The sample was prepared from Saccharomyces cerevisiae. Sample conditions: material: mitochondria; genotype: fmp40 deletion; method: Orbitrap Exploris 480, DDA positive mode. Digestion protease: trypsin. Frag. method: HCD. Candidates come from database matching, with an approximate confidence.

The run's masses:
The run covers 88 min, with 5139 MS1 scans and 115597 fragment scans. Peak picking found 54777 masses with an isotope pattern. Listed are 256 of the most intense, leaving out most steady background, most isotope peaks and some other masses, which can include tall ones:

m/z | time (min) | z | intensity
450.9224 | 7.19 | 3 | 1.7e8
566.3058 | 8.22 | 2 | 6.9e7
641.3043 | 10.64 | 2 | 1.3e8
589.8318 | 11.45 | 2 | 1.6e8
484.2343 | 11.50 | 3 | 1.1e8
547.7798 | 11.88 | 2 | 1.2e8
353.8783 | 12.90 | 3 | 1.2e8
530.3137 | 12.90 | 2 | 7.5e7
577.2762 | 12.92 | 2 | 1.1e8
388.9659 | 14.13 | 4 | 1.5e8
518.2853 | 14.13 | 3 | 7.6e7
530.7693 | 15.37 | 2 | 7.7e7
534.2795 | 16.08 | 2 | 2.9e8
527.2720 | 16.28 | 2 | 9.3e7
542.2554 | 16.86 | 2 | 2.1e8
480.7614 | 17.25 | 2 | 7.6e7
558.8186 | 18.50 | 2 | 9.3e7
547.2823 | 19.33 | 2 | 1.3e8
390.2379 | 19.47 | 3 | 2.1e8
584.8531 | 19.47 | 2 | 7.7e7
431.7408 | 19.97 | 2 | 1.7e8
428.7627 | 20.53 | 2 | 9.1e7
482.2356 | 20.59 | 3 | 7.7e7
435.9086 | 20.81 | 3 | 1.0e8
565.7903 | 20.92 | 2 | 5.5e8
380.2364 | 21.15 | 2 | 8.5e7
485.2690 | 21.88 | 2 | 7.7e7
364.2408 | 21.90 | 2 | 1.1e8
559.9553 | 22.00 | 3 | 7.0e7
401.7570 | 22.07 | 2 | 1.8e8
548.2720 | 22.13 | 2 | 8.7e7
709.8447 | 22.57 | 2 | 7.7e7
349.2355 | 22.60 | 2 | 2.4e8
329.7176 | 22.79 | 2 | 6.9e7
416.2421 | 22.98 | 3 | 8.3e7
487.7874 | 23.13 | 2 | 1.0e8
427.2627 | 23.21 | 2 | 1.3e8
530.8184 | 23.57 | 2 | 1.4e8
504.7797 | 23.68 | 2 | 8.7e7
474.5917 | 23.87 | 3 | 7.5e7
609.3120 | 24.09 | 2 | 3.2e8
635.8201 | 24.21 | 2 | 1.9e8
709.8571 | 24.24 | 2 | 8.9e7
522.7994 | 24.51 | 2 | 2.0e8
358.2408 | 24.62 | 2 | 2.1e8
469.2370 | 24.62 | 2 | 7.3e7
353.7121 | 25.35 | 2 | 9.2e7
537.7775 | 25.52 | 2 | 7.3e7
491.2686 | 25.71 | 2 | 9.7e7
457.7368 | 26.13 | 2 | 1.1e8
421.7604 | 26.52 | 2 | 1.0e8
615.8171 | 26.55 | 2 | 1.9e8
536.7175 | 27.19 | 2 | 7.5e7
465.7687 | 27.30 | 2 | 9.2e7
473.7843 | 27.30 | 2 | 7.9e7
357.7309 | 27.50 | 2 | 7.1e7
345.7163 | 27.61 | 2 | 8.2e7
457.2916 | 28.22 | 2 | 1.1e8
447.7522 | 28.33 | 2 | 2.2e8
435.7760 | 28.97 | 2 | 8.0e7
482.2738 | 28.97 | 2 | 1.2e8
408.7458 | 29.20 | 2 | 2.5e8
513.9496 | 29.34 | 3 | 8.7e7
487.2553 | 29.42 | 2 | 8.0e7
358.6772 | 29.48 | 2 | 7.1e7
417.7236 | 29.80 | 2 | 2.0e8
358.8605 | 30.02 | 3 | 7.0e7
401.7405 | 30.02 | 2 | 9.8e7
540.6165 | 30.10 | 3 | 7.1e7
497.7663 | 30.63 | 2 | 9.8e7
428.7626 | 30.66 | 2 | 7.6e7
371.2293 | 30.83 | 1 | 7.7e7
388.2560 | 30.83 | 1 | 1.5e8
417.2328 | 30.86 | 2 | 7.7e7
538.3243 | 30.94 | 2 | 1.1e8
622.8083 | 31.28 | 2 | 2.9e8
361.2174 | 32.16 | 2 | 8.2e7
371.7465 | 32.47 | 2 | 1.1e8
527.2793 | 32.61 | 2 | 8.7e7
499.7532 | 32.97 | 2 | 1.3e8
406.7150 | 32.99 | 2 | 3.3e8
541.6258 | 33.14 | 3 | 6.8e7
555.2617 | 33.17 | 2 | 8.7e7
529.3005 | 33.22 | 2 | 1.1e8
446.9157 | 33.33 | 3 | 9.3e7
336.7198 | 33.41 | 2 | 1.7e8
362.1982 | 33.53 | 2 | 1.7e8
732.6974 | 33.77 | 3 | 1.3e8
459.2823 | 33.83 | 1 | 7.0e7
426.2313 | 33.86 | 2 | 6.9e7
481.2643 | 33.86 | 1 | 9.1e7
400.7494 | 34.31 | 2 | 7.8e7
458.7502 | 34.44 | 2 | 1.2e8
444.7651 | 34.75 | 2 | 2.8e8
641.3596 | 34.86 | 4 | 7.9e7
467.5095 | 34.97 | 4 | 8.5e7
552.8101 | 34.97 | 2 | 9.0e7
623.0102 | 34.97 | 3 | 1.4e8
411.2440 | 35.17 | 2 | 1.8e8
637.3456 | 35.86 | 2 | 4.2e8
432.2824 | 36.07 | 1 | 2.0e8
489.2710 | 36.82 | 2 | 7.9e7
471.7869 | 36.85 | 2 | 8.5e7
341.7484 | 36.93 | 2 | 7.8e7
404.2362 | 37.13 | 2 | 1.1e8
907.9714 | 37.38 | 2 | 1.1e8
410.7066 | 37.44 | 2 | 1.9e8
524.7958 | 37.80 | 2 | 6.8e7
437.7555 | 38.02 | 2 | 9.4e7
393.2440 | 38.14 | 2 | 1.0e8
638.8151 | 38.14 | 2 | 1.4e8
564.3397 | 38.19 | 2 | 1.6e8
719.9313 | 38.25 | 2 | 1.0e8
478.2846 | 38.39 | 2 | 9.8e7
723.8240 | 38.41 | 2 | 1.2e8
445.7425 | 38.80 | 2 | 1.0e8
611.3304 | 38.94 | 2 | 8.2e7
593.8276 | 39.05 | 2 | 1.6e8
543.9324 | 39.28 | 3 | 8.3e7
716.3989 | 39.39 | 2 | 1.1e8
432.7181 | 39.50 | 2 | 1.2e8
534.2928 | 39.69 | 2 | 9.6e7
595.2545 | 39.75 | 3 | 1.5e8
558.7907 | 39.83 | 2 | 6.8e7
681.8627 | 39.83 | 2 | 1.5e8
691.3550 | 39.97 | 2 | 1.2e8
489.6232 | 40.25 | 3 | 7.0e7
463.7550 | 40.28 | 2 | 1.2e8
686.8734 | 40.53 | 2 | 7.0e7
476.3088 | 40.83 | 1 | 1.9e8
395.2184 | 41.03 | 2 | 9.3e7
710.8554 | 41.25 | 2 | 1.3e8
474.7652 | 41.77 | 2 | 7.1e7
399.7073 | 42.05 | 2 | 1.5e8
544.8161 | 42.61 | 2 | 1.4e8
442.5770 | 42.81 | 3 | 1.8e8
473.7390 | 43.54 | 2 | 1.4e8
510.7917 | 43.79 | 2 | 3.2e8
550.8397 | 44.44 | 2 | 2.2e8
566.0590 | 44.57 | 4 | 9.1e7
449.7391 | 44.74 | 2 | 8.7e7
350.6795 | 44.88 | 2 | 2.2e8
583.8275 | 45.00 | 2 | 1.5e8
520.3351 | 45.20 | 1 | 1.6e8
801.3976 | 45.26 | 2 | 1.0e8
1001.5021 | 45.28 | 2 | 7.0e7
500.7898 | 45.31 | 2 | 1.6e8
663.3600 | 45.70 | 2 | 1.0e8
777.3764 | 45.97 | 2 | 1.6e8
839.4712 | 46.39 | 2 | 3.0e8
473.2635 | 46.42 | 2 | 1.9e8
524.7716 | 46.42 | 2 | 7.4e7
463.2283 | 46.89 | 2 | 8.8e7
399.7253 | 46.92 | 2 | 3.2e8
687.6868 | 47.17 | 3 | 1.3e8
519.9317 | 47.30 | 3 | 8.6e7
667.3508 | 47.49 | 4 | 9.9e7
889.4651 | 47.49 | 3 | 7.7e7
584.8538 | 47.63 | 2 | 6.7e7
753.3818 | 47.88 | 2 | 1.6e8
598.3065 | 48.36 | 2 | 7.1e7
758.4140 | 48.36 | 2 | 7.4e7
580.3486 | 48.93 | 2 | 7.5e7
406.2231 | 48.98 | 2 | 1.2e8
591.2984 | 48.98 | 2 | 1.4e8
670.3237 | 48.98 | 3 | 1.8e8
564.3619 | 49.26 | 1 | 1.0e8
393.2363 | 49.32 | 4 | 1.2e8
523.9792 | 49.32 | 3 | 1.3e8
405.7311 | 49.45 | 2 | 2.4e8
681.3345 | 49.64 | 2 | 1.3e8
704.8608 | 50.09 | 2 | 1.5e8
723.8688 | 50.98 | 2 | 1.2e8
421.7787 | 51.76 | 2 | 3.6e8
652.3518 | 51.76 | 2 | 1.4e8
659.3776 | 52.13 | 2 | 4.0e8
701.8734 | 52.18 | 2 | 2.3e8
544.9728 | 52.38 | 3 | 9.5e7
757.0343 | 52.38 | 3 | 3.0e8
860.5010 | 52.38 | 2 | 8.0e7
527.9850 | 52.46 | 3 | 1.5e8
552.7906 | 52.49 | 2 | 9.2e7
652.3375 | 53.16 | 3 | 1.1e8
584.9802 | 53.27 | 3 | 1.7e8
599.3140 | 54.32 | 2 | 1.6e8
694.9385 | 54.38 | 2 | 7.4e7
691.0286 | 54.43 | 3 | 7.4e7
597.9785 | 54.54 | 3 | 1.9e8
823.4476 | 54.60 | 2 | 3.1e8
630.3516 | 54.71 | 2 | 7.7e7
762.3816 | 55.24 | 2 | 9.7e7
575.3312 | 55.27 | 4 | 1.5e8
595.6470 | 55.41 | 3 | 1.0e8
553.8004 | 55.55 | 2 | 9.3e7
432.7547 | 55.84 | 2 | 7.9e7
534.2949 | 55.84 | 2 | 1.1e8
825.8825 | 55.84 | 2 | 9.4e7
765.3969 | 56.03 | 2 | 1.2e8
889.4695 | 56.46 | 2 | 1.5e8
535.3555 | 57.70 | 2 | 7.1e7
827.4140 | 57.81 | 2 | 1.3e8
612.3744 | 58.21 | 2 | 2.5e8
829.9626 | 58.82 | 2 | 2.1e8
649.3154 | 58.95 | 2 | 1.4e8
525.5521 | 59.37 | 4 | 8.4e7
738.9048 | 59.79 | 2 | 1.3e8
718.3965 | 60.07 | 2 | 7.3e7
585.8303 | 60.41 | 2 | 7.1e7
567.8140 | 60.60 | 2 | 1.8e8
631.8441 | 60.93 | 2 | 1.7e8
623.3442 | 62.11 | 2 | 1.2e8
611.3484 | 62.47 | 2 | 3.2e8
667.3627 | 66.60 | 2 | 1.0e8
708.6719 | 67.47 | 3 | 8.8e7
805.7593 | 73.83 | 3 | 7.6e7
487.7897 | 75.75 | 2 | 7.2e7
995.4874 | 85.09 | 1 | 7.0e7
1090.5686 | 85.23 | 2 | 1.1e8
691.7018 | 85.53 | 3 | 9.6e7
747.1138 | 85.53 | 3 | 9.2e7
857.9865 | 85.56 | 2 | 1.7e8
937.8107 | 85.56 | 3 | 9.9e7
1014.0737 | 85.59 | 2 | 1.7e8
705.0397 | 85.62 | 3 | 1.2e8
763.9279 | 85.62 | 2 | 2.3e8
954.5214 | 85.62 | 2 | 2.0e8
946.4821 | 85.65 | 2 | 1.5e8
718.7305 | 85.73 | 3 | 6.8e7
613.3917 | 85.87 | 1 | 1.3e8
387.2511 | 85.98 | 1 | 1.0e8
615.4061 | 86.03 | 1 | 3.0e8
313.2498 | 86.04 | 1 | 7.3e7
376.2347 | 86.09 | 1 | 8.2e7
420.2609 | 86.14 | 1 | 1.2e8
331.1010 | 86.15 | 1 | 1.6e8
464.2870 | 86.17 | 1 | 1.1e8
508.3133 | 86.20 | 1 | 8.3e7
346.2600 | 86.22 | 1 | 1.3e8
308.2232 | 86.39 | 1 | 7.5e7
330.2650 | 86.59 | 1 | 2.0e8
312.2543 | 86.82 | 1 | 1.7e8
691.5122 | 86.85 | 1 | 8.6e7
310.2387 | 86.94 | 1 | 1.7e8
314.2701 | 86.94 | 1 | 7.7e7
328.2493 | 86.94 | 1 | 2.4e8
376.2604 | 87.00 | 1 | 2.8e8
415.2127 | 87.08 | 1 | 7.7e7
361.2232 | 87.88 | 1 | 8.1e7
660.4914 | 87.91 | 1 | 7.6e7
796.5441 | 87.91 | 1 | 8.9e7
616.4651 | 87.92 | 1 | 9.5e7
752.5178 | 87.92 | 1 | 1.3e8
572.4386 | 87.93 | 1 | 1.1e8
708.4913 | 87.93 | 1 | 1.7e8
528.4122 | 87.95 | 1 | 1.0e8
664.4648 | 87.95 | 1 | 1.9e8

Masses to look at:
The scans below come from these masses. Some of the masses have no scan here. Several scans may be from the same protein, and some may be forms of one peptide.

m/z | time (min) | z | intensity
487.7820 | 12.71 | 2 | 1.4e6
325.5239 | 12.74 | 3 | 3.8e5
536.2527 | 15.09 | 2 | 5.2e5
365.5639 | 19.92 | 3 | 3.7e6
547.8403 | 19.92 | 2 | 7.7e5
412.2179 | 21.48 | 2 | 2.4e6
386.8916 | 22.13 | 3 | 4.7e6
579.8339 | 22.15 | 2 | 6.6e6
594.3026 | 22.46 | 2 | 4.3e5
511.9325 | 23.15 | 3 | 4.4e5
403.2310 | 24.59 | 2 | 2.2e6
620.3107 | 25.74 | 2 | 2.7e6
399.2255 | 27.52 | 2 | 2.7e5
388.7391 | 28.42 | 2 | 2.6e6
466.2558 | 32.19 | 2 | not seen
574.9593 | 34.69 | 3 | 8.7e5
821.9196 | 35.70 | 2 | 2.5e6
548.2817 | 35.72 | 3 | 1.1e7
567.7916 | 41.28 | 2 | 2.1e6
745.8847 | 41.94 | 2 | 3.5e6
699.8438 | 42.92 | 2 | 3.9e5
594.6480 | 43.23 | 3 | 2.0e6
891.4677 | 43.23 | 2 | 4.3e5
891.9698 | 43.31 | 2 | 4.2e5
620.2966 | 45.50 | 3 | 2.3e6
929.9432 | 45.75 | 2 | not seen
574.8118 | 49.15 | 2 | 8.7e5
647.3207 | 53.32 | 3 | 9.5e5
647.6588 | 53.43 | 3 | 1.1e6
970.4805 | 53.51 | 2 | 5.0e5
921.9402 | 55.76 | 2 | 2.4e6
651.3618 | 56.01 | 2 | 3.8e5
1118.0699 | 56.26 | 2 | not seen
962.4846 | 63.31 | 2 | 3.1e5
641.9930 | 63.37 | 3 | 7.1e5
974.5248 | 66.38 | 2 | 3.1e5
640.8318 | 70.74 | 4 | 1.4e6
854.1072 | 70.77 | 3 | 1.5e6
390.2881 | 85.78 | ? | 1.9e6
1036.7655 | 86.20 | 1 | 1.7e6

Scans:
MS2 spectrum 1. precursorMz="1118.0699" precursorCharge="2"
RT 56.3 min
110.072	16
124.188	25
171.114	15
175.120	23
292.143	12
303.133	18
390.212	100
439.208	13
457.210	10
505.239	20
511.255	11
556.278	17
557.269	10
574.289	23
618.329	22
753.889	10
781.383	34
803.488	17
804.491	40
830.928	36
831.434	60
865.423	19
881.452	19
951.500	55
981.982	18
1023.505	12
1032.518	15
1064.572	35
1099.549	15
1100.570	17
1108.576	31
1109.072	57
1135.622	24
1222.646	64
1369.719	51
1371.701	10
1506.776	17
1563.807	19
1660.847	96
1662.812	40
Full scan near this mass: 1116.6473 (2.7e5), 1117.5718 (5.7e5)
Proposed peptide: VATSNTPGHFSALGLYIDAGSR at M+1
Estimated confidence: 99%
Alternatives: none
Peak identities:
* 110.072 = imm. H
* 171.114 = b2
* 175.120 = y1
* 292.143 = PGH internal
* 303.133 = TSN internal
* 390.212 = y4
* 439.208 = PGHF internal
* 505.239 = y5
* 556.278 = b6-18
* 574.289 = b6
* 618.329 = y6
* 753.889 = y14^2
* 781.383 = y7
* 830.928 = y16^2
* 831.434 = y16^2 isotope
* 865.423 = b9
* 881.452 = y17^2
* 951.500 = y9
* 981.982 = y19^2
* 1023.505 = y20-18^2
* 1032.518 = y20^2
* 1064.572 = y10
* 1108.576 = precursor-18^2
* 1109.072 = precursor-17^2
* 1135.622 = y11
* 1222.646 = y12
* 1369.719 = y13
* 1506.776 = y14
* 1563.807 = y15
* 1660.847 = y16

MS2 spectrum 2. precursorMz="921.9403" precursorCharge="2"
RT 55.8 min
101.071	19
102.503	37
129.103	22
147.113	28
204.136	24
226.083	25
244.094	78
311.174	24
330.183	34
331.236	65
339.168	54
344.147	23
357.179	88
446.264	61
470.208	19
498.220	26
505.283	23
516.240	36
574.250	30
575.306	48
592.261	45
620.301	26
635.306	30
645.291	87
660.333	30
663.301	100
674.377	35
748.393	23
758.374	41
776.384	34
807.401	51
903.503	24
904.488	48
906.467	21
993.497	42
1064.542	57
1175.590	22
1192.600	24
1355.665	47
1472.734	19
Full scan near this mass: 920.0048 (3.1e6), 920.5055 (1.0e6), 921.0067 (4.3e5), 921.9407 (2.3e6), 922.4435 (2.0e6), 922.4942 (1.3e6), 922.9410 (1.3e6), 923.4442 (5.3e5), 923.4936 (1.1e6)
Proposed peptide: ENLMYQASVFNQDVGK
Estimated confidence: 99%
Alternatives: none
Peak identities:
* 101.071 = imm. Q
* 129.103 = y1-18
* 147.113 = y1
* 204.136 = y2
* 226.083 = b2-18
* 244.094 = b2
* 339.168 = b3-18
* 357.179 = b3
* 470.208 = b4-18
* 660.333 = y6
* 807.401 = y7
* 906.467 = y8
* 993.497 = y9
* 1064.542 = y10
* 1192.600 = y11
* 1355.665 = y12

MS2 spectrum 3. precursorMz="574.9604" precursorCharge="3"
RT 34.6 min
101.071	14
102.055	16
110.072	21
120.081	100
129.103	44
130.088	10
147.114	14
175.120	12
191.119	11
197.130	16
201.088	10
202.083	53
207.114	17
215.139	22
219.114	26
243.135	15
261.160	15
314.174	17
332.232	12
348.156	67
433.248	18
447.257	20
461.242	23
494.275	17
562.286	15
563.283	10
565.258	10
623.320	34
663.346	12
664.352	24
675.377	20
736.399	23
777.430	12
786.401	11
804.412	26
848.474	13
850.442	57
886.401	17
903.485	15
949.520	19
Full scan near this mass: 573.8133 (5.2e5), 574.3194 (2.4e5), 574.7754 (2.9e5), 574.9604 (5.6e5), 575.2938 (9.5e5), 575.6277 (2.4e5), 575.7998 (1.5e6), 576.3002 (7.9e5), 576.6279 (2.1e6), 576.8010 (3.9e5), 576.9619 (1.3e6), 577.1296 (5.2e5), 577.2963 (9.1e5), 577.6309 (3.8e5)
Proposed peptide: FSNTLEQVELDN[+0.9840]GKK
Estimated confidence: 99%
Alternatives: none
Peak identities:
* 101.071 = imm. Q
* 102.055 = imm. E
* 120.081 = imm. F
* 129.103 = y1-18
* 130.088 = y1-17
* 147.114 = y1
* 207.114 = a2
* 332.232 = y3
* 447.257 = y4
* 562.286 = y5
* 563.283 = b5
* 675.377 = y6
* 786.401 = y7-18
* 804.412 = y7
* 903.485 = y8

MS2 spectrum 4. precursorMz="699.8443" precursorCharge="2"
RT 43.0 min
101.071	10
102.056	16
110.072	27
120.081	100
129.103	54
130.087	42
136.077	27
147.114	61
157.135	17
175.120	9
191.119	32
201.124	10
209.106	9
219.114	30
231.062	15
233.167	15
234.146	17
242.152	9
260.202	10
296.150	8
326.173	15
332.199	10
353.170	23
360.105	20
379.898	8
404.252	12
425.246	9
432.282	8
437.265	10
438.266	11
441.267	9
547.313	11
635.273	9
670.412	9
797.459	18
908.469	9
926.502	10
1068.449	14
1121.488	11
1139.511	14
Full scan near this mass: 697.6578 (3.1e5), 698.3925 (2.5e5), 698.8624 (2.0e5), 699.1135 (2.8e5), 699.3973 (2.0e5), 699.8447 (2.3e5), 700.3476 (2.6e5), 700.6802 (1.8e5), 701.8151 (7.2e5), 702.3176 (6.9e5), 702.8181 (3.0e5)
Proposed peptide: DDELEHLDTAIK
Estimated confidence: 99%
Alternatives: none
Peak identities:
* 102.056 = imm. E
* 110.072 = imm. H
* 129.103 = y1-18
* 130.087 = y1-17
* 147.114 = y1
* 231.062 = b2
* 260.202 = y2
* 360.105 = b3
* 432.282 = y4
* 547.313 = y5
* 797.459 = y7
* 908.469 = y8-18
* 926.502 = y8
* 1068.449 = b9
* 1121.488 = b10-18
* 1139.511 = b10

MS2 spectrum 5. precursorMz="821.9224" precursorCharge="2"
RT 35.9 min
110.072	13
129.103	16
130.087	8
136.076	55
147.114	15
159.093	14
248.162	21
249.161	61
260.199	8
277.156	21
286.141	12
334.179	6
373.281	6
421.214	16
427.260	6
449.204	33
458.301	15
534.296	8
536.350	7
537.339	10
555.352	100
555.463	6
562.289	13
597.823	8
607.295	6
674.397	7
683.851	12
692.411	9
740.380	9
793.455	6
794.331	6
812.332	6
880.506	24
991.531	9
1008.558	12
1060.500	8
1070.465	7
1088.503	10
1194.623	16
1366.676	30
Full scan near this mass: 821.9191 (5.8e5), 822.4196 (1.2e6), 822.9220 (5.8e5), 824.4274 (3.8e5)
Proposed peptide: YLGDWQSTHPPITK
Estimated confidence: 99%
Alternatives: none
Peak identities:
* 110.072 = imm. H
* 129.103 = y1-18
* 130.087 = y1-17
* 136.076 = imm. Y
* 147.114 = y1
* 159.093 = imm. W
* 248.162 = y2
* 249.161 = a2
* 277.156 = b2
* 286.141 = LGD internal
* 334.179 = b3
* 449.204 = b4
* 458.301 = y4
* 537.339 = y5-18
* 555.352 = y5
* 597.823 = y10^2
* 674.397 = y6-18
* 683.851 = y12^2
* 692.411 = y6
* 740.380 = y13^2
* 793.455 = y7
* 991.531 = y9-17
* 1008.558 = y9
* 1070.465 = b9-18
* 1194.623 = y10
* 1366.676 = y12

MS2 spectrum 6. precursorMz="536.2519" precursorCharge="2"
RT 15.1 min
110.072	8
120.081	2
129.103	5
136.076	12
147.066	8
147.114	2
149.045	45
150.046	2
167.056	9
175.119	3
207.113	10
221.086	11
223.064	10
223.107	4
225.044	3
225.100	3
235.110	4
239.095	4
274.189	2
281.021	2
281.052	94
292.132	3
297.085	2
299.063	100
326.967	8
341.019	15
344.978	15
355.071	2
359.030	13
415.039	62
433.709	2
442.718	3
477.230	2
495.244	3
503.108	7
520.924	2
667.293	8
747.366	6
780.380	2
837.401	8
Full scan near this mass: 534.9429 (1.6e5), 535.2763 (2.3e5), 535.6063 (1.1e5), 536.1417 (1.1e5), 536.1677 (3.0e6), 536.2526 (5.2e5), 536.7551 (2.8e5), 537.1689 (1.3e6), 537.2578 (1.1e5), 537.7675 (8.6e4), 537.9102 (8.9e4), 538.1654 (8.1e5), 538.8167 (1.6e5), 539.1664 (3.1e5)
Proposed peptide: AYGLGN[+0.9840]SSSSK
Estimated confidence: 75%
Alternatives: none
Peak identities:
* 129.103 = y1-18
* 136.076 = imm. Y
* 147.114 = y1
* 207.113 = a2
* 235.110 = b2
* 292.132 = b3
* 477.230 = y5-18
* 495.244 = y5
* 667.293 = y7
* 780.380 = y8
* 837.401 = y9

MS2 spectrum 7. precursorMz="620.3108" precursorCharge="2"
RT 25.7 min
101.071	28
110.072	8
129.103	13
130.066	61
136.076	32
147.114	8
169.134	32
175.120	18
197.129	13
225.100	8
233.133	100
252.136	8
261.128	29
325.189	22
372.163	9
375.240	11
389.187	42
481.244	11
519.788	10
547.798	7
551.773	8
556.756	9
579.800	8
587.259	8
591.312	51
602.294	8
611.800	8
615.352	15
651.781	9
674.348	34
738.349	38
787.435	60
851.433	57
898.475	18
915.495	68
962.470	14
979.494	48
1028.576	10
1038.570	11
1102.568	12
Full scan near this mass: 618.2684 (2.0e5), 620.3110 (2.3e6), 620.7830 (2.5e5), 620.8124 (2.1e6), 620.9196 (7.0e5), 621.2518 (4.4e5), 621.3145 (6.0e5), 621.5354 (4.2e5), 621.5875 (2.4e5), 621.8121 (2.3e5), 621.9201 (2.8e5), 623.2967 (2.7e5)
Proposed peptide: M[+15.9949]LQLM[+15.9949]SETVR
Estimated confidence: 99%
Alternatives: none
Peak identities:
* 101.071 = imm. Q
* 175.120 = y1
* 197.129 = b2-64
* 233.133 = a2
* 261.128 = b2
* 325.189 = b3-64
* 372.163 = b3-17
* 375.240 = y3
* 389.187 = b3
* 481.244 = y8-18^2
* 591.312 = y5
* 611.800 = precursor-17^2
* 674.348 = y6-64
* 738.349 = y6
* 787.435 = y7-64
* 851.433 = y7
* 915.495 = y8-64
* 962.470 = y8-17
* 979.494 = y8
* 1028.576 = y9-64

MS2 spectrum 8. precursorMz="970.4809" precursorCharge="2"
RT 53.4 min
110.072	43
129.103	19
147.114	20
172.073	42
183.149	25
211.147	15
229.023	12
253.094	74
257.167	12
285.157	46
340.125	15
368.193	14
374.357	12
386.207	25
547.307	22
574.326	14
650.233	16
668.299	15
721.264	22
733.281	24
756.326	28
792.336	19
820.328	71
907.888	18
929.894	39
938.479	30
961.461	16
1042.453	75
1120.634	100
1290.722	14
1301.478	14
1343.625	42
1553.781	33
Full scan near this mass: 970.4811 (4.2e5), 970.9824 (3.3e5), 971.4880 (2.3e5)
Proposed peptide: HDSYM[+15.9949]AVPYTVITEGIK
Estimated confidence: 90%
Alternatives: none
Peak identities:
* 110.072 = imm. H
* 129.103 = y1-18
* 147.114 = y1
* 253.094 = b2
* 340.125 = b3
* 547.307 = y5
* 574.326 = PYTVI internal
* 650.233 = b5
* 721.264 = b6
* 792.336 = a7
* 820.328 = b7
* 938.479 = precursor-64^2
* 961.461 = precursor-18^2
* 1120.634 = y10
* 1290.722 = y12

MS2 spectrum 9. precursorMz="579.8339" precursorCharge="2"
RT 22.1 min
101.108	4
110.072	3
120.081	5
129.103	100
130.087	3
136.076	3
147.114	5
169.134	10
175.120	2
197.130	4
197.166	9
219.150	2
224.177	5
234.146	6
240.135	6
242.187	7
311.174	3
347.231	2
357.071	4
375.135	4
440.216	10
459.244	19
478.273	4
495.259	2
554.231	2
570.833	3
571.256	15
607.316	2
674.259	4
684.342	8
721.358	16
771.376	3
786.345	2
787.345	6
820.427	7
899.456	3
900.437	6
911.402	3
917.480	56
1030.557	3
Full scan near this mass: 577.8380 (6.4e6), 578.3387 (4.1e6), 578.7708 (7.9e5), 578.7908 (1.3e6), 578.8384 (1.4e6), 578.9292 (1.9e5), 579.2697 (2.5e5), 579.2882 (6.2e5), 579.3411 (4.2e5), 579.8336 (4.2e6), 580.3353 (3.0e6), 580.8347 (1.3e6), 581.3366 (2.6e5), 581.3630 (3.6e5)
Proposed peptide: KIPVNEMISK
Estimated confidence: 99%
Alternatives: none
Peak identities:
* 101.108 = a1
* 129.103 = y1-18
* 130.087 = y1-17
* 147.114 = y1
* 169.134 = PV-28 internal
* 197.130 = PV internal
* 224.177 = b2-18
* 234.146 = y2
* 242.187 = b2
* 311.174 = PVN internal
* 347.231 = y3
* 375.135 = NEM internal
* 440.216 = PVNE internal
* 459.244 = y8^2
* 478.273 = y4
* 570.833 = precursor-18^2
* 571.256 = PVNEM internal
* 607.316 = y5
* 684.342 = PVNEMI internal
* 721.358 = y6
* 820.427 = y7
* 917.480 = y8
* 1030.557 = y9

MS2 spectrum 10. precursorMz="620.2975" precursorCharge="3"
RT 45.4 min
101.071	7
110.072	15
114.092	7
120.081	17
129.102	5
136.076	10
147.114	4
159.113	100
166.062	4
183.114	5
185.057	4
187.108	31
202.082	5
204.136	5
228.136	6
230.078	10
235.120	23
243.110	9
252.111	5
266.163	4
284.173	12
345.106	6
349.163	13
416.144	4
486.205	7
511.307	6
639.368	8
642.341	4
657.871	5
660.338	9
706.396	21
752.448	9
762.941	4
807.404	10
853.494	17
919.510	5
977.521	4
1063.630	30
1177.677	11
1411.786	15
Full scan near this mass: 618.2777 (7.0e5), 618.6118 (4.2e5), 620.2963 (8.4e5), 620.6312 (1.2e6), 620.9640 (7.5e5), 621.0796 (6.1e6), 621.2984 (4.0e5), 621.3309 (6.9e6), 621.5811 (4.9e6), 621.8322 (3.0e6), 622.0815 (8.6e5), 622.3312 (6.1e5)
Compared with scan 2, the neutral mass is about 16.00 Da heavier. Shared peaks include scan 2's y1, y2, y6 and y7.
Proposed peptide: ENLM[+15.9949]YQASVFNQDVGK
Estimated confidence: 90%
Alternatives: none
Peak identities:
* 101.071 = imm. Q
* 120.081 = imm. F
* 129.102 = y1-18
* 136.076 = imm. Y
* 147.114 = y1
* 187.108 = y2-17
* 204.136 = y2
* 486.205 = b4-18
* 660.338 = y6
* 807.404 = y7

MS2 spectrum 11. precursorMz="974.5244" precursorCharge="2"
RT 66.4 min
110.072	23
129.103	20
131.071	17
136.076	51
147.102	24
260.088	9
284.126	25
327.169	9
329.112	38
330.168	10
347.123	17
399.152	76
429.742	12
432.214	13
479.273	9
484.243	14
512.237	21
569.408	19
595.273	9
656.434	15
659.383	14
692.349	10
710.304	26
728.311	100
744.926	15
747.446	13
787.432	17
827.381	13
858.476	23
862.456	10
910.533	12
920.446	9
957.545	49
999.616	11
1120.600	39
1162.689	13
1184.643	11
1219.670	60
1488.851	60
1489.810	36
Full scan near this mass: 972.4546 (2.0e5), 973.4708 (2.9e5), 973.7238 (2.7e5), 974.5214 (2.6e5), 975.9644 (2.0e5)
Proposed peptide: SN[+0.9840]GSIPTQYTELSPLLVK
Estimated confidence: 75%
Alternatives: none
Peak identities:
* 129.103 = y1-18
* 136.076 = imm. Y
* 260.088 = b3
* 327.169 = PTQ internal
* 329.112 = b4-18
* 330.168 = ELS internal
* 347.123 = b4
* 569.408 = y5
* 656.434 = y6
* 744.926 = y13^2
* 999.616 = y9
* 1162.689 = y10
* 1488.851 = y13

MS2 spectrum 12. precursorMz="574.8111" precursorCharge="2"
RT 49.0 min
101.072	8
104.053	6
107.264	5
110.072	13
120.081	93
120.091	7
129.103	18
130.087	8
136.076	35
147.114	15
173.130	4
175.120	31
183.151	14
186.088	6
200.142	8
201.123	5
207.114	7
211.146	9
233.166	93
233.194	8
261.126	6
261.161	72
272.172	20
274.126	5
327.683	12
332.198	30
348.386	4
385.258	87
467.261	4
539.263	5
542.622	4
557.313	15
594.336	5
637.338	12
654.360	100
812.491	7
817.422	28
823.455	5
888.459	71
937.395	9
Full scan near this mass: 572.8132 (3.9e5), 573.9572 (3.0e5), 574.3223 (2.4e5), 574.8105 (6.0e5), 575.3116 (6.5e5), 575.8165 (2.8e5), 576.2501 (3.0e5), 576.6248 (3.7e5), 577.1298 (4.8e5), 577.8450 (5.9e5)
Proposed peptide: FIAYPGDPLR
Estimated confidence: 99%
Alternatives: none
Peak identities:
* 120.081 = imm. F
* 136.076 = imm. Y
* 175.120 = y1
* 183.151 = PL-28 internal
* 211.146 = PL internal
* 233.166 = a2
* 261.126 = YP internal
* 261.161 = b2
* 327.683 = y6^2
* 332.198 = b3
* 385.258 = y3
* 637.338 = y6-17
* 654.360 = y6
* 817.422 = y7
* 888.459 = y8

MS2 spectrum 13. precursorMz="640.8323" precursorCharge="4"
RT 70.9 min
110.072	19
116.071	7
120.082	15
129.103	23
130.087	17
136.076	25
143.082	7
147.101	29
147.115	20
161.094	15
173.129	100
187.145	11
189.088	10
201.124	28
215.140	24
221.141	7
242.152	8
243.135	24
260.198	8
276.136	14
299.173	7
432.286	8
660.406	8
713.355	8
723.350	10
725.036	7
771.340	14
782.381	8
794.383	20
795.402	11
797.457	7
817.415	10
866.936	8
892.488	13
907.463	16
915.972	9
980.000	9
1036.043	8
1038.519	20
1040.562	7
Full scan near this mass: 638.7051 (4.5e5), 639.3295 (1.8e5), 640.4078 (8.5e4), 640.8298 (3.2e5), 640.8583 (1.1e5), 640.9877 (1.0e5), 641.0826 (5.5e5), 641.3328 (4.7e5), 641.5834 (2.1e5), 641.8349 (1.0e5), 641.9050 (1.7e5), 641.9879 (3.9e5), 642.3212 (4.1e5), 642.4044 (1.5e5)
Compared with scan 4, the neutral mass is about 1161.63 Da heavier. The peaks in common include scan 4's y1, y2, y4 and y7.
Proposed peptide: SLTSTIQQFRDDELEHLDTAIK
Estimated confidence: 90%
Alternatives: none
Peak identities:
* 110.072 = imm. H
* 120.082 = imm. F
* 129.103 = y1-18
* 130.087 = y1-17
* 147.115 = y1
* 173.129 = a2
* 201.124 = b2
* 260.198 = y2
* 432.286 = y4
* 660.406 = y6
* 797.457 = y7
* 1036.043 = y17^2

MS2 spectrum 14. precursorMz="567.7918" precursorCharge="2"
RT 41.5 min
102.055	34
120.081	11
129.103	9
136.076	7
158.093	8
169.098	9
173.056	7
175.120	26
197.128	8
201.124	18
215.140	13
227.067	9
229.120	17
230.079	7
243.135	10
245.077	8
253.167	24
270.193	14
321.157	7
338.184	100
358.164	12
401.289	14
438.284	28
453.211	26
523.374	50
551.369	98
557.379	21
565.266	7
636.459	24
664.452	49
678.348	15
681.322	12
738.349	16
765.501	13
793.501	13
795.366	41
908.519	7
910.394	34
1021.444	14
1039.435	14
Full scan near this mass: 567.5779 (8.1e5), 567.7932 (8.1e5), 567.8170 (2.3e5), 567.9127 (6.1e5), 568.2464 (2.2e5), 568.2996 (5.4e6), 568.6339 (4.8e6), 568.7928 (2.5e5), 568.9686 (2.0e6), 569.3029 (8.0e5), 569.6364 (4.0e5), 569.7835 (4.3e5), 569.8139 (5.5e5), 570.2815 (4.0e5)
Proposed peptide: LDEVIEAMSK
Estimated confidence: 90%
Alternatives: none
Peak identities:
* 102.055 = imm. E
* 129.103 = y1-18
* 201.124 = a2
* 229.120 = b2
* 358.164 = b3
* 565.266 = y5
* 678.348 = y6

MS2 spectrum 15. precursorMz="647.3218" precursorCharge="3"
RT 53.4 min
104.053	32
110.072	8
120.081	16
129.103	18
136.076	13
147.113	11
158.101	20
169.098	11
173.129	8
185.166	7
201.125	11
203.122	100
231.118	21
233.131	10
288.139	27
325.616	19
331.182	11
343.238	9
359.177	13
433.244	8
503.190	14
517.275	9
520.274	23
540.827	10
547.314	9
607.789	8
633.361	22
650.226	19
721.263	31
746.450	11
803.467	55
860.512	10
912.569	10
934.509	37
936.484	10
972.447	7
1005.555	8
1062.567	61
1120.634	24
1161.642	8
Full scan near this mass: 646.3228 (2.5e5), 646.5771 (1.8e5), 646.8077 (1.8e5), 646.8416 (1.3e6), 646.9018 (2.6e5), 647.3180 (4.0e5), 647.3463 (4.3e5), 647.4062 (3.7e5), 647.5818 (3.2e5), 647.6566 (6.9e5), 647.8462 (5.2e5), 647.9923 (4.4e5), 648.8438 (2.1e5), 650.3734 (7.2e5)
Proposed peptide: SYAYFM[+15.9949]VGAMGLLSSAGAK
Estimated confidence: 90%
Alternatives: none
Peak identities:
* 104.053 = imm. M
* 120.081 = imm. F
* 129.103 = y1-18
* 136.076 = imm. Y
* 147.113 = y1
* 201.125 = y2-17
* 359.177 = VGAM internal
* 433.244 = y5
* 520.274 = y6
* 633.361 = y7
* 746.450 = y8
* 803.467 = y9
* 934.509 = y10
* 1005.555 = y11
* 1062.567 = y12
* 1161.642 = y13

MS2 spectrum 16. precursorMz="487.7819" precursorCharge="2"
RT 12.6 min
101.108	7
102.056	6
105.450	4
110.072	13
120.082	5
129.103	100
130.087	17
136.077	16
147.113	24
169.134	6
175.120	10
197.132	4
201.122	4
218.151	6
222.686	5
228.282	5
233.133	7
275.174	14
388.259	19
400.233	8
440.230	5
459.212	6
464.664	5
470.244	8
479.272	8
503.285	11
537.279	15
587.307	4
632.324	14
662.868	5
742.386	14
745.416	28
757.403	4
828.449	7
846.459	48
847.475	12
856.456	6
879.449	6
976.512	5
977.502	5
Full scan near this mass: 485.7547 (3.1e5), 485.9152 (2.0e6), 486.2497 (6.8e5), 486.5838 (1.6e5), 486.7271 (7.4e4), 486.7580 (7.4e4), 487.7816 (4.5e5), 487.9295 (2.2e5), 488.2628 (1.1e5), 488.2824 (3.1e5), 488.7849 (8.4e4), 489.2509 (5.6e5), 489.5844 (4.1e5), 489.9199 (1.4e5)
Proposed peptide: KTLEDLGAK
Estimated confidence: 99%
Alternatives: none
Peak identities:
* 101.108 = a1
* 102.056 = imm. E
* 129.103 = y1-18
* 130.087 = y1-17
* 147.113 = y1
* 201.122 = y2-17
* 218.151 = y2
* 275.174 = y3
* 388.259 = y4
* 459.212 = TLED internal
* 479.272 = precursor-17^2
* 503.285 = y5
* 587.307 = b5
* 632.324 = y6
* 745.416 = y7
* 757.403 = b7
* 828.449 = b8
* 846.459 = y8

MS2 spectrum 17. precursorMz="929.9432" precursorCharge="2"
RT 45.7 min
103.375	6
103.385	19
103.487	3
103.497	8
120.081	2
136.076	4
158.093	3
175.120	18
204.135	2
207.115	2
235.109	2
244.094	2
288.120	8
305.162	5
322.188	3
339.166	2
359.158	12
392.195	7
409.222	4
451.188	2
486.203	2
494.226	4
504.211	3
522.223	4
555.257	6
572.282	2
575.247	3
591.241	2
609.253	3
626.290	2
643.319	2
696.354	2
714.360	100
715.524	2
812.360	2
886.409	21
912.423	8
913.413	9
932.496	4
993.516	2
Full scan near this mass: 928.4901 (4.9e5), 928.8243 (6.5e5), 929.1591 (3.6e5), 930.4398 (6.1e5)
Relative to scan 2, this peptide measures about 16.01 Da heavier. Recurring here: scan 2's b2, y2 and y9.
Proposed peptide: ENLM[+15.9949]YQASVFNQDVGK
Estimated confidence: 90%
Alternatives: none
Peak identities:
* 120.081 = imm. F
* 136.076 = imm. Y
* 204.135 = y2
* 244.094 = b2
* 339.166 = b3-18
* 486.203 = b4-18
* 504.211 = b4
* 993.516 = y9

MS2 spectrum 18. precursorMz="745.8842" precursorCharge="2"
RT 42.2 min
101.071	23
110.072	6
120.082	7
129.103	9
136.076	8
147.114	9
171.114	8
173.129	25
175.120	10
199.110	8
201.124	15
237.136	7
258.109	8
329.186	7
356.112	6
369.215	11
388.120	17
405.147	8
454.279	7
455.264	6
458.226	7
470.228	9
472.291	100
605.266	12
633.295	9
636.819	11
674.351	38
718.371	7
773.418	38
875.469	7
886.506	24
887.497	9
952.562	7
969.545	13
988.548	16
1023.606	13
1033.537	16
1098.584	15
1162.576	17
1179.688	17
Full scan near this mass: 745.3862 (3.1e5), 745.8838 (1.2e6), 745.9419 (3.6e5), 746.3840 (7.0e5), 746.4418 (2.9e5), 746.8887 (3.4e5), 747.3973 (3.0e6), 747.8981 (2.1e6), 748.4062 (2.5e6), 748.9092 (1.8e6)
Proposed peptide: SLQEM[+15.9949]IVSDPSLR
Estimated confidence: 99%
Alternatives: none
Peak identities:
* 101.071 = imm. Q
* 173.129 = a2
* 175.120 = y1
* 201.124 = b2
* 258.109 = QE internal
* 329.186 = b3
* 405.147 = QEM[+15.9949] internal
* 454.279 = y4-18
* 455.264 = y4-17
* 458.226 = b4
* 472.291 = y4
* 605.266 = b5
* 636.819 = y11-18^2
* 674.351 = y6
* 773.418 = y7
* 886.506 = y8
* 969.545 = y9-64
* 1033.537 = y9
* 1098.584 = y10-64
* 1162.576 = y10

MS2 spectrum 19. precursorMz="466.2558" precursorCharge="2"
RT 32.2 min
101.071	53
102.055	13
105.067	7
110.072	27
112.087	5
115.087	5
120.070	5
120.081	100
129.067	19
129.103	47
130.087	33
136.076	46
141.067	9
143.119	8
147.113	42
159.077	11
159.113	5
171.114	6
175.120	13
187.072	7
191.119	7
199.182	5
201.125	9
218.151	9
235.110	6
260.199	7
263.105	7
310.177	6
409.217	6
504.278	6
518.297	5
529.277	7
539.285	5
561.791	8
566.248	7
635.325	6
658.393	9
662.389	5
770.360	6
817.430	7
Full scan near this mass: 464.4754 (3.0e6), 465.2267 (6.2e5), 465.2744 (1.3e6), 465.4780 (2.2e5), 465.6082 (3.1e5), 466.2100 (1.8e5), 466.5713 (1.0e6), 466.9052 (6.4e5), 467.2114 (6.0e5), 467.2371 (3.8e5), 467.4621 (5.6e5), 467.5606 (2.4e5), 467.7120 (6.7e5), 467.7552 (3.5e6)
Proposed peptide: no reliable match

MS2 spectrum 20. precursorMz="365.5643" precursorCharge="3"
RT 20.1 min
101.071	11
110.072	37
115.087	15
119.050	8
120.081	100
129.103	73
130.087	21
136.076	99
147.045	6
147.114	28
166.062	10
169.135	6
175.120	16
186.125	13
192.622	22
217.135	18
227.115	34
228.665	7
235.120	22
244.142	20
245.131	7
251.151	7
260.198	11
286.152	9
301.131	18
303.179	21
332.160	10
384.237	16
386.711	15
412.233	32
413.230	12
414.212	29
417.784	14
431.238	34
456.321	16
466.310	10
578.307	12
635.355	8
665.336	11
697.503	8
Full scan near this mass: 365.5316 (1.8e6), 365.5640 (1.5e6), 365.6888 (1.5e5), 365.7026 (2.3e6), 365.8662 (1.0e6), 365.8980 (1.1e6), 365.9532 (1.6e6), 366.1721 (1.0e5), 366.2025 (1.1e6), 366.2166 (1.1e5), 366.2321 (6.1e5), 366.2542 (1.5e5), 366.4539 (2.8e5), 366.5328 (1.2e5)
Proposed peptide: YPHLKPVLK
Estimated confidence: 99%
Alternatives: none
Peak identities:
* 110.072 = imm. H
* 129.103 = y1-18
* 130.087 = y1-17
* 136.076 = imm. Y
* 147.114 = y1
* 228.665 = y4^2
* 260.198 = y2
* 417.784 = y7^2
* 456.321 = y4
* 466.310 = y8^2
* 697.503 = y6

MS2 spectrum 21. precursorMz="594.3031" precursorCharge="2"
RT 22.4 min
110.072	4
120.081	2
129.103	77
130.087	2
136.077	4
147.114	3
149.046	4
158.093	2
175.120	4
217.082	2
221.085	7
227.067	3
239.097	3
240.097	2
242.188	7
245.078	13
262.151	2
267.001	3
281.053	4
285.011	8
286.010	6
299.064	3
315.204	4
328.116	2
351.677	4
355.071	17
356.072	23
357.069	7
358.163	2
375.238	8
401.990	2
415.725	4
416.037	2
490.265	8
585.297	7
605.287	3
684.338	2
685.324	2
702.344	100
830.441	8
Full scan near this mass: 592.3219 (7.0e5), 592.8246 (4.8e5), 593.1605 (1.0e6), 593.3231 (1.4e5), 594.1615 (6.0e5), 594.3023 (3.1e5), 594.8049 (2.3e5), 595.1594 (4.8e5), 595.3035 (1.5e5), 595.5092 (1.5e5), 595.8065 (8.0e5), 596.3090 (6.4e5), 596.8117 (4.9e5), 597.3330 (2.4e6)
Proposed peptide: EDLKPDDISR
Estimated confidence: 99%
Alternatives: none
Peak identities:
* 158.093 = y1-17
* 175.120 = y1
* 217.082 = a2
* 227.067 = b2-18
* 242.188 = LK internal
* 245.078 = b2
* 262.151 = y2
* 328.116 = PDD internal
* 351.677 = y6^2
* 358.163 = b3
* 375.238 = y3
* 415.725 = y7^2
* 490.265 = y4
* 585.297 = precursor-18^2
* 605.287 = y5
* 684.338 = y6-18
* 685.324 = y6-17
* 702.344 = y6
* 830.441 = y7

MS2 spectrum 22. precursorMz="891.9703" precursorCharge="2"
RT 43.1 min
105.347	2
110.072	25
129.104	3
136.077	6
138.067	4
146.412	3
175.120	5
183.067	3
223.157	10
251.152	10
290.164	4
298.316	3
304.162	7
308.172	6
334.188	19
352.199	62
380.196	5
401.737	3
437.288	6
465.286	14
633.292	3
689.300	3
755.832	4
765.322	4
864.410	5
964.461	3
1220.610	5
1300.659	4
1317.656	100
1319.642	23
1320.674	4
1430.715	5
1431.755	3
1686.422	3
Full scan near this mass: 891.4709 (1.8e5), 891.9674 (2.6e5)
Proposed peptide: LTHIPSGIVVSMQDER at M+1
Estimated confidence: 90%
Alternatives: none
Peak identities:
* 110.072 = imm. H
* 175.120 = y1
* 223.157 = HI-28 internal
* 251.152 = HI internal
* 304.162 = y2
* 334.188 = b3-18
* 352.199 = b3
* 437.288 = a4
* 465.286 = b4
* 765.322 = y6
* 1220.610 = y11
* 1317.656 = y12

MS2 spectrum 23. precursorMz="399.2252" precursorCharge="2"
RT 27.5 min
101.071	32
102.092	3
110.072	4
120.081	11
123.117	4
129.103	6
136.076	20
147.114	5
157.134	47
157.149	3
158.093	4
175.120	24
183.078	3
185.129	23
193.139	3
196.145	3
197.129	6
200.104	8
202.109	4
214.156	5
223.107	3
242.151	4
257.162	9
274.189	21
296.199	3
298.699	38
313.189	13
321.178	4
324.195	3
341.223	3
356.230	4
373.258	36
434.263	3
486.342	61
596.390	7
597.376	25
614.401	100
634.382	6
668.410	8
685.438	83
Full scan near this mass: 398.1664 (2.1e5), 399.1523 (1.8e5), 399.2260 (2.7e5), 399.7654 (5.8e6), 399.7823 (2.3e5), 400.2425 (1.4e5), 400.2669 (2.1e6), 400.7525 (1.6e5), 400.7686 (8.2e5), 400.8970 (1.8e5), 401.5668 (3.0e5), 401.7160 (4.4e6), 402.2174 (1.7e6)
Proposed peptide: YSLLSSK
Estimated confidence: 90%
Alternatives: none
Peak identities:
* 129.103 = y1-18
* 136.076 = imm. Y
* 147.114 = y1
* 223.107 = a2
* 321.178 = y3
* 434.263 = y4
* 634.382 = y6
Another precursor seems to contribute: LAQLVVR/2 at m/z 399.77, with y1 175.120, b2 185.129, y2 274.189, b3 313.189, y3 373.258, y4 486.342, y5 614.401, y6 685.438

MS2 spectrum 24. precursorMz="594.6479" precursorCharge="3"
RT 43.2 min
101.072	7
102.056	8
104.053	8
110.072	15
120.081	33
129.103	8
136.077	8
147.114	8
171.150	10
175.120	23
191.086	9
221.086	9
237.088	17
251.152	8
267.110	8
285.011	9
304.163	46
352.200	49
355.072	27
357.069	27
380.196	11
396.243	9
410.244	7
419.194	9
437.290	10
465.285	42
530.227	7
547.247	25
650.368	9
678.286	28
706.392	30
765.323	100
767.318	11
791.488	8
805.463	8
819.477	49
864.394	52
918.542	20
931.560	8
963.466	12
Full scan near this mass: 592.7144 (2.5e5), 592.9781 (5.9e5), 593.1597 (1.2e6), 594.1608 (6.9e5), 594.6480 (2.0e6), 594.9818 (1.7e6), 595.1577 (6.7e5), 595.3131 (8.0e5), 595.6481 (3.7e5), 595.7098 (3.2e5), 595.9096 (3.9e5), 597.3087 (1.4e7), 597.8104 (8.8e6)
Proposed peptide: LTHIPSGIVVSMQDER
Estimated confidence: 99%
Alternatives: none
Peak identities:
* 101.072 = imm. Q
* 102.056 = imm. E
* 104.053 = imm. M
* 110.072 = imm. H
* 175.120 = y1
* 251.152 = HI internal
* 304.163 = y2
* 352.200 = b3
* 410.244 = b8^2
* 419.194 = y3
* 437.290 = a4
* 465.285 = b4
* 530.227 = y4-17
* 547.247 = y4
* 678.286 = y5
* 706.392 = b7
* 765.323 = y6
* 819.477 = b8
* 864.394 = y7
* 918.542 = b9
* 963.466 = y8

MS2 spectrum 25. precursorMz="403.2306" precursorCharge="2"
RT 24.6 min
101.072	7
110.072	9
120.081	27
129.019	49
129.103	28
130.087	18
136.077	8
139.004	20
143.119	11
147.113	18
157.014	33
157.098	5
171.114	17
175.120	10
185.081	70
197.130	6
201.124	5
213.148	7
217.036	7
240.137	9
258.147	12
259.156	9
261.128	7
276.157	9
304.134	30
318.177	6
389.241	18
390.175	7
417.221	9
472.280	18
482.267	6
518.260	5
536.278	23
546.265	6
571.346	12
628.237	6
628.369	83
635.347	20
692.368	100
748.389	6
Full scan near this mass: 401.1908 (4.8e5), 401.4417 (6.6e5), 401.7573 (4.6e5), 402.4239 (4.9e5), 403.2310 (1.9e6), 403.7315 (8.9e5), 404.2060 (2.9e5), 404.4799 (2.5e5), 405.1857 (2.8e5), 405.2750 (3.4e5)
Proposed peptide: LGVM[+15.9949]LEK
Estimated confidence: 99%
Alternatives: none
Peak identities:
* 129.103 = y1-18
* 130.087 = y1-17
* 143.119 = a2
* 147.113 = y1
* 171.114 = b2
* 258.147 = y2-18
* 276.157 = y2
* 304.134 = GVM[+15.9949] internal
* 318.177 = y5^2
* 389.241 = y3
* 417.221 = b4
* 472.280 = y4-64
* 536.278 = y4
* 571.346 = y5-64
* 628.369 = y6-64
* 635.347 = y5
* 692.368 = y6

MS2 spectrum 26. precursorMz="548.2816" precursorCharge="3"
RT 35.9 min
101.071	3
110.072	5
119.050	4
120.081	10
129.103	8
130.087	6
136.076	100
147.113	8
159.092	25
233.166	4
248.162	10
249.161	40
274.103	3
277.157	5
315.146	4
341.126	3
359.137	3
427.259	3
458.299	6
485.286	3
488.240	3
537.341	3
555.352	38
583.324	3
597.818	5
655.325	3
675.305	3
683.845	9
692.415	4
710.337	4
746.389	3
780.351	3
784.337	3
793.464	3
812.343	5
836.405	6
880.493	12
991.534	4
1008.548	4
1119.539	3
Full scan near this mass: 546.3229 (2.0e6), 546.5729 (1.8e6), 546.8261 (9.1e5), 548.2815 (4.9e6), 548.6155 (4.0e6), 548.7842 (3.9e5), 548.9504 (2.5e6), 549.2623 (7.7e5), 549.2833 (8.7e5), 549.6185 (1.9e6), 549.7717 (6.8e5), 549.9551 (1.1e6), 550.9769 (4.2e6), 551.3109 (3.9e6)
The same neutral mass as scan 5, at another charge and at about the same time. The peaks in common include that scan's y2, y4, y5, y6, y7, y9, y10^2 and y12^2.
Proposed peptide: YLGDWQSTHPPITK
Estimated confidence: 99%
Alternatives: none
Peak identities:
* 101.071 = imm. Q
* 110.072 = imm. H
* 129.103 = y1-18
* 130.087 = y1-17
* 136.076 = imm. Y
* 147.113 = y1
* 159.092 = imm. W
* 248.162 = y2
* 249.161 = a2
* 277.157 = b2
* 315.146 = WQ internal
* 359.137 = GDW internal
* 458.299 = y4
* 537.341 = y5-18
* 555.352 = y5
* 597.818 = y10^2
* 655.325 = y11^2
* 683.845 = y12^2
* 692.415 = y6
* 793.464 = y7
* 880.493 = y8
* 991.534 = y9-17
* 1008.548 = y9

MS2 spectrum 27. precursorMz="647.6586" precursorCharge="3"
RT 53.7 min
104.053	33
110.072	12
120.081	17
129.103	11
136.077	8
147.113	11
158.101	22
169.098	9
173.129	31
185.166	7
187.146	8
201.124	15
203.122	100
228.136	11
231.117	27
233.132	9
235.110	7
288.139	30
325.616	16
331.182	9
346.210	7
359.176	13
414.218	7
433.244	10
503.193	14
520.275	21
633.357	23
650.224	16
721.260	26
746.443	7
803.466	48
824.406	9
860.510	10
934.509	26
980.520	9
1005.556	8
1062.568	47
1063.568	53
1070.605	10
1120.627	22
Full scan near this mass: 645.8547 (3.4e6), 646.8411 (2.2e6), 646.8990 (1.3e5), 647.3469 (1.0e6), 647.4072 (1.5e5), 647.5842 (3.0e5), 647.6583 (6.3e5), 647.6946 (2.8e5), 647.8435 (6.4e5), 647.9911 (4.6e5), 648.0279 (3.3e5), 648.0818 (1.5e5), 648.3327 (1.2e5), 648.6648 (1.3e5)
Proposed peptide: SYAYFM[+15.9949]VGAMGLLSSAGAK at M+1
Estimated confidence: 90%
Alternatives: none
Peak identities:
* 104.053 = imm. M
* 120.081 = imm. F
* 129.103 = y1-18
* 136.077 = imm. Y
* 147.113 = y1
* 201.124 = y2-17
* 228.136 = VGA internal
* 346.210 = y4
* 359.176 = VGAM internal
* 433.244 = y5
* 520.275 = y6
* 633.357 = y7
* 746.443 = y8
* 803.466 = y9
* 934.509 = y10
* 1062.568 = y12
* 1063.568 = y12 isotope

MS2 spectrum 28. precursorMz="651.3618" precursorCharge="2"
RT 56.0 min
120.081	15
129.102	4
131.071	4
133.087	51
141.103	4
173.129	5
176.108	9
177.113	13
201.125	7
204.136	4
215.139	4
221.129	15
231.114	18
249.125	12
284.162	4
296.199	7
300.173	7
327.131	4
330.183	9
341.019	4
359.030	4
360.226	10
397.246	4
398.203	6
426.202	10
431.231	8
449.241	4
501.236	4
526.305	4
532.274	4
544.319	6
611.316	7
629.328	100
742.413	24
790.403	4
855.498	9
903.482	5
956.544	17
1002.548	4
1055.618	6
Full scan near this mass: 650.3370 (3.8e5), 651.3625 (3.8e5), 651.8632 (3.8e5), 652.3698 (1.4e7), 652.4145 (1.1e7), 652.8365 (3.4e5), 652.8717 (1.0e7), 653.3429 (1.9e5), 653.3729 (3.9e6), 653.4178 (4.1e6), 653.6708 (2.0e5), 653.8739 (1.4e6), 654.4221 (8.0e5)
Proposed peptide: LWVIGGVAEETK
Estimated confidence: 90%
Alternatives: none
Peak identities:
* 129.102 = y1-18
* 300.173 = b2
* 790.403 = y8
* 903.482 = y9
* 1002.548 = y10

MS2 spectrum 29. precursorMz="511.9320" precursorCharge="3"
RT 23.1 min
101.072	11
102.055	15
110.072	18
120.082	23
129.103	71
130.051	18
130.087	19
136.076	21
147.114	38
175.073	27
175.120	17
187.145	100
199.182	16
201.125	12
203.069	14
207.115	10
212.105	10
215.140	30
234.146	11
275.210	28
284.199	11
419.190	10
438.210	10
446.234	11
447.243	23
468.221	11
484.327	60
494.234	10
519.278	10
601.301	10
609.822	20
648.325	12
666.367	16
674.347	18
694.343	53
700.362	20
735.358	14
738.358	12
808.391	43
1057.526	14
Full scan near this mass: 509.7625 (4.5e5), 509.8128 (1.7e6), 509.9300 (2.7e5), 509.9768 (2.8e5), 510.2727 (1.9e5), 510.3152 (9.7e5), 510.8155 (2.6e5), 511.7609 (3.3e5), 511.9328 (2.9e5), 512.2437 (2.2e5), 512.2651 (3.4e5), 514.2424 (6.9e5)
Proposed peptide: DSLIRDVSEEDKK
Estimated confidence: 99%
Alternatives: none
Peak identities:
* 102.055 = imm. E
* 129.103 = y1-18
* 130.087 = y1-17
* 147.114 = y1
* 175.073 = a2
* 203.069 = b2
* 275.210 = y2
* 519.278 = y4
* 609.822 = y10^2
* 648.325 = y5
* 666.367 = y11^2
* 694.343 = b12^2
* 700.362 = b6
* 735.358 = y6

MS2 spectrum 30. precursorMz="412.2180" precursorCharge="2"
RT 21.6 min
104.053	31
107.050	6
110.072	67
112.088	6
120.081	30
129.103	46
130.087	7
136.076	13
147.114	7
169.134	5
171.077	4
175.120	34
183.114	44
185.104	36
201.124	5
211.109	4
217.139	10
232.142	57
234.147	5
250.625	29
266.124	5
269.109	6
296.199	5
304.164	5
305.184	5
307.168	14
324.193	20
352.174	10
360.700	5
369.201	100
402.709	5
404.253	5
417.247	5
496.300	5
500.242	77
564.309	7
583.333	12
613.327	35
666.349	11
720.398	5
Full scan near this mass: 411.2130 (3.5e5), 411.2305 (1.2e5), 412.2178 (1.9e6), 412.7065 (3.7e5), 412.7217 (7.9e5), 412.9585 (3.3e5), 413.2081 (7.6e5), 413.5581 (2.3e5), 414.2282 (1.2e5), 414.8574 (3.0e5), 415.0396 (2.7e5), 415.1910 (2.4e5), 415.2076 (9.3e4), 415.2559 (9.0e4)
Proposed peptide: [-17.0265]-QVLMHGR
Estimated confidence: 99%
Alternatives: none
Peak identities:
* 104.053 = imm. M
* 110.072 = imm. H
* 112.088 = imm. R-17
* 175.120 = y1
* 183.114 = a2
* 211.109 = b2
* 232.142 = y2
* 250.625 = y4^2
* 269.109 = MH internal
* 296.199 = a3
* 307.168 = y5^2
* 324.193 = b3
* 352.174 = y3-17
* 369.201 = y3
* 500.242 = y4
* 613.327 = y5

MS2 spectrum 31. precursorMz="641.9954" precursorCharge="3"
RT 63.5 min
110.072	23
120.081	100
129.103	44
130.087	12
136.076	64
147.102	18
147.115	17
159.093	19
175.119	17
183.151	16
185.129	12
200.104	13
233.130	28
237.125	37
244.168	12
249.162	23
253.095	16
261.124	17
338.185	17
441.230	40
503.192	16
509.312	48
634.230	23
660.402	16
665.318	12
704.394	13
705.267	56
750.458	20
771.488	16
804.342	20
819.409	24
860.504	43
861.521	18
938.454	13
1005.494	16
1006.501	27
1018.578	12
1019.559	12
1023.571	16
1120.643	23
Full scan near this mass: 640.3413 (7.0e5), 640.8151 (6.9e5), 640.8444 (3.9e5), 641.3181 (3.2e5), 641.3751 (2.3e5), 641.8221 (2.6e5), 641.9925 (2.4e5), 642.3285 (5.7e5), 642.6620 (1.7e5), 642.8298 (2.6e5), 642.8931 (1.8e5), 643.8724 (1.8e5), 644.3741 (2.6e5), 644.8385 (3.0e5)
Relative to scan 8, this peptide measures about 15.98 Da lighter. Recurring here: that scan's b2, y1 and y10. Moved by the same mass: scan 8's b6 to 705.267, b7 to 804.342.
Proposed peptide: HDSYMAVPYTVITEGIK
Estimated confidence: 99%
Alternatives: none
Peak identities:
* 110.072 = imm. H
* 129.103 = y1-18
* 130.087 = y1-17
* 136.076 = imm. Y
* 147.115 = y1
* 253.095 = b2
* 503.192 = b4
* 634.230 = b5
* 660.402 = y6
* 705.267 = b6
* 804.342 = b7
* 860.504 = y8
* 1023.571 = y9
* 1120.643 = y10

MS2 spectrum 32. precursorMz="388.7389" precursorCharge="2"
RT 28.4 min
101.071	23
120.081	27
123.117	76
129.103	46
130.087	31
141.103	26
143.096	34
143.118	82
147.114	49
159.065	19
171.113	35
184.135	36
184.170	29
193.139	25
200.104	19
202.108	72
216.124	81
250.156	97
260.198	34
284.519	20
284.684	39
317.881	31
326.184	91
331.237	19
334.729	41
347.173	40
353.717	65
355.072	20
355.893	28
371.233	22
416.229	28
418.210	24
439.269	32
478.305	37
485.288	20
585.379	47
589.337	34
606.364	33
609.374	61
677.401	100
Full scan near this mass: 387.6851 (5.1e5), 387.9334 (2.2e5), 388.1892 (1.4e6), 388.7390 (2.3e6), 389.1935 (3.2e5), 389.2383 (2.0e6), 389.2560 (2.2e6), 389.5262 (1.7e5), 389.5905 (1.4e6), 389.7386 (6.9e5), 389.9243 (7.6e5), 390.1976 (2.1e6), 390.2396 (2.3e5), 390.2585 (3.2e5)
Proposed peptide: VAQFALK
Estimated confidence: 99%
Alternatives: none
Peak identities:
* 101.071 = imm. Q
* 120.081 = imm. F
* 129.103 = y1-18
* 130.087 = y1-17
* 143.118 = a2
* 147.114 = y1
* 171.113 = b2
* 260.198 = y2
* 331.237 = y3
* 347.173 = AQF internal
* 418.210 = AQFA internal
* 478.305 = y4
* 589.337 = y5-17
* 606.364 = y5
* 677.401 = y6

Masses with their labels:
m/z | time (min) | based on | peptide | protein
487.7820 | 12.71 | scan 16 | KTLEDLGAK | MNP1
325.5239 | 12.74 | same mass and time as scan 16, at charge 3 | KTLEDLGAK | MNP1
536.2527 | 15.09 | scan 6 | AYGLGN[+0.9840]SSSSK (uncertain) | MAS2, if the peptide is right
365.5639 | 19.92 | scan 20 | YPHLKPVLK | CAT5
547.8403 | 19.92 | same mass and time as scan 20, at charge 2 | YPHLKPVLK | CAT5
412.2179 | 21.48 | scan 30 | [-17.0265]-QVLMHGR | MAS2
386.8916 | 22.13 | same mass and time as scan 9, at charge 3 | KIPVNEMISK | MAS2
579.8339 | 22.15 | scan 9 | KIPVNEMISK | MAS2
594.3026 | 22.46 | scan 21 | EDLKPDDISR | MAS2
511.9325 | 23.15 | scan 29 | DSLIRDVSEEDKK | MCX1
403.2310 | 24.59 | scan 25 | LGVM[+15.9949]LEK | MCX1
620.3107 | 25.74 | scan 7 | M[+15.9949]LQLM[+15.9949]SETVR | MAS2
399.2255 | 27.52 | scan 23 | YSLLSSK | AI3
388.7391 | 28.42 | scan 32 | VAQFALK | MCX1
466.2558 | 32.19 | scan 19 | not assigned | -
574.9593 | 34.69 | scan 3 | FSNTLEQVELDN[+0.9840]GKK | MCX1
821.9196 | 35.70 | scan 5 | YLGDWQSTHPPITK | MAS2
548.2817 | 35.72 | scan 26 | YLGDWQSTHPPITK | MAS2
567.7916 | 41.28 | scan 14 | LDEVIEAMSK | MRF1
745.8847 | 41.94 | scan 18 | SLQEM[+15.9949]IVSDPSLR | MRF1
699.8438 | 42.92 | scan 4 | DDELEHLDTAIK | CAT5
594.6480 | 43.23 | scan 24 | LTHIPSGIVVSMQDER | MRF1
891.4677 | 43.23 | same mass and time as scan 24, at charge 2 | LTHIPSGIVVSMQDER | MRF1
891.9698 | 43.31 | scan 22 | LTHIPSGIVVSMQDER at M+1 | MRF1
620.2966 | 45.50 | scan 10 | ENLM[+15.9949]YQASVFNQDVGK | MAS2
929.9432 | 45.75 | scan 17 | ENLM[+15.9949]YQASVFNQDVGK | MAS2
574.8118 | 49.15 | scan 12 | FIAYPGDPLR | SEN34
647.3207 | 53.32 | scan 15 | SYAYFM[+15.9949]VGAMGLLSSAGAK | RIP1
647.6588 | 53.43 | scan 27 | SYAYFM[+15.9949]VGAMGLLSSAGAK at M+1 | RIP1
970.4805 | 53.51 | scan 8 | HDSYM[+15.9949]AVPYTVITEGIK | CAT5
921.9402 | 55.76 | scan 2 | ENLMYQASVFNQDVGK | MAS2
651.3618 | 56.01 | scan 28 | LWVIGGVAEETK | SEN34
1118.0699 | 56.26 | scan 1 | VATSNTPGHFSALGLYIDAGSR at M+1 | MAS2
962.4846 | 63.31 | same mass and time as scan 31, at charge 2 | HDSYMAVPYTVITEGIK | CAT5
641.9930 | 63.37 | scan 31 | HDSYMAVPYTVITEGIK | CAT5
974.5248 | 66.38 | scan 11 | SN[+0.9840]GSIPTQYTELSPLLVK (uncertain) | MRF1, if the peptide is right
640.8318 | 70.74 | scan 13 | SLTSTIQQFRDDELEHLDTAIK | CAT5
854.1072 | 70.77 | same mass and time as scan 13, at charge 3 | SLTSTIQQFRDDELEHLDTAIK | CAT5
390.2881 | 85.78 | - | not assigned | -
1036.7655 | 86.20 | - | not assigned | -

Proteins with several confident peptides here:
- Scans 1, 2, 5, 7, 9, 10, 17, 21, 26 and 30: 7 peptides of Mitochondrial-processing peptidase subunit alpha (MAS2, P11914). These scans cover residues 30-51, 98-123, 219-232, 395-411 and 413-422 of its 482 residues. Scan 6 may belong here too.
- Scans 3, 25, 29 and 32: 4 peptides of ATP-dependent clpX-like chaperone, mitochondrial (MCX1, P38323). These scans cover residues 324-338, 413-419 and 482-501 of its 520 residues.
- Scans 4, 8, 13, 20 and 31: 4 peptides of 5-demethoxyubiquinone hydroxylase, mitochondrial (CAT5, P41735). These scans cover residues 81-89 and 182-220 of its 233 residues.
- Scans 12 and 28: 2 peptides of tRNA-splicing endonuclease subunit SEN34 (SEN34, P39707). These scans cover residues 206-215 and 251-262 of its 275 residues.
- Scans 14, 18, 22 and 24: 3 peptides of Peptide chain release factor 1, mitochondrial (MRF1, P30775). These scans cover residues 107-119, 298-313 and 390-399 of its 413 residues. Scan 11 may belong here too.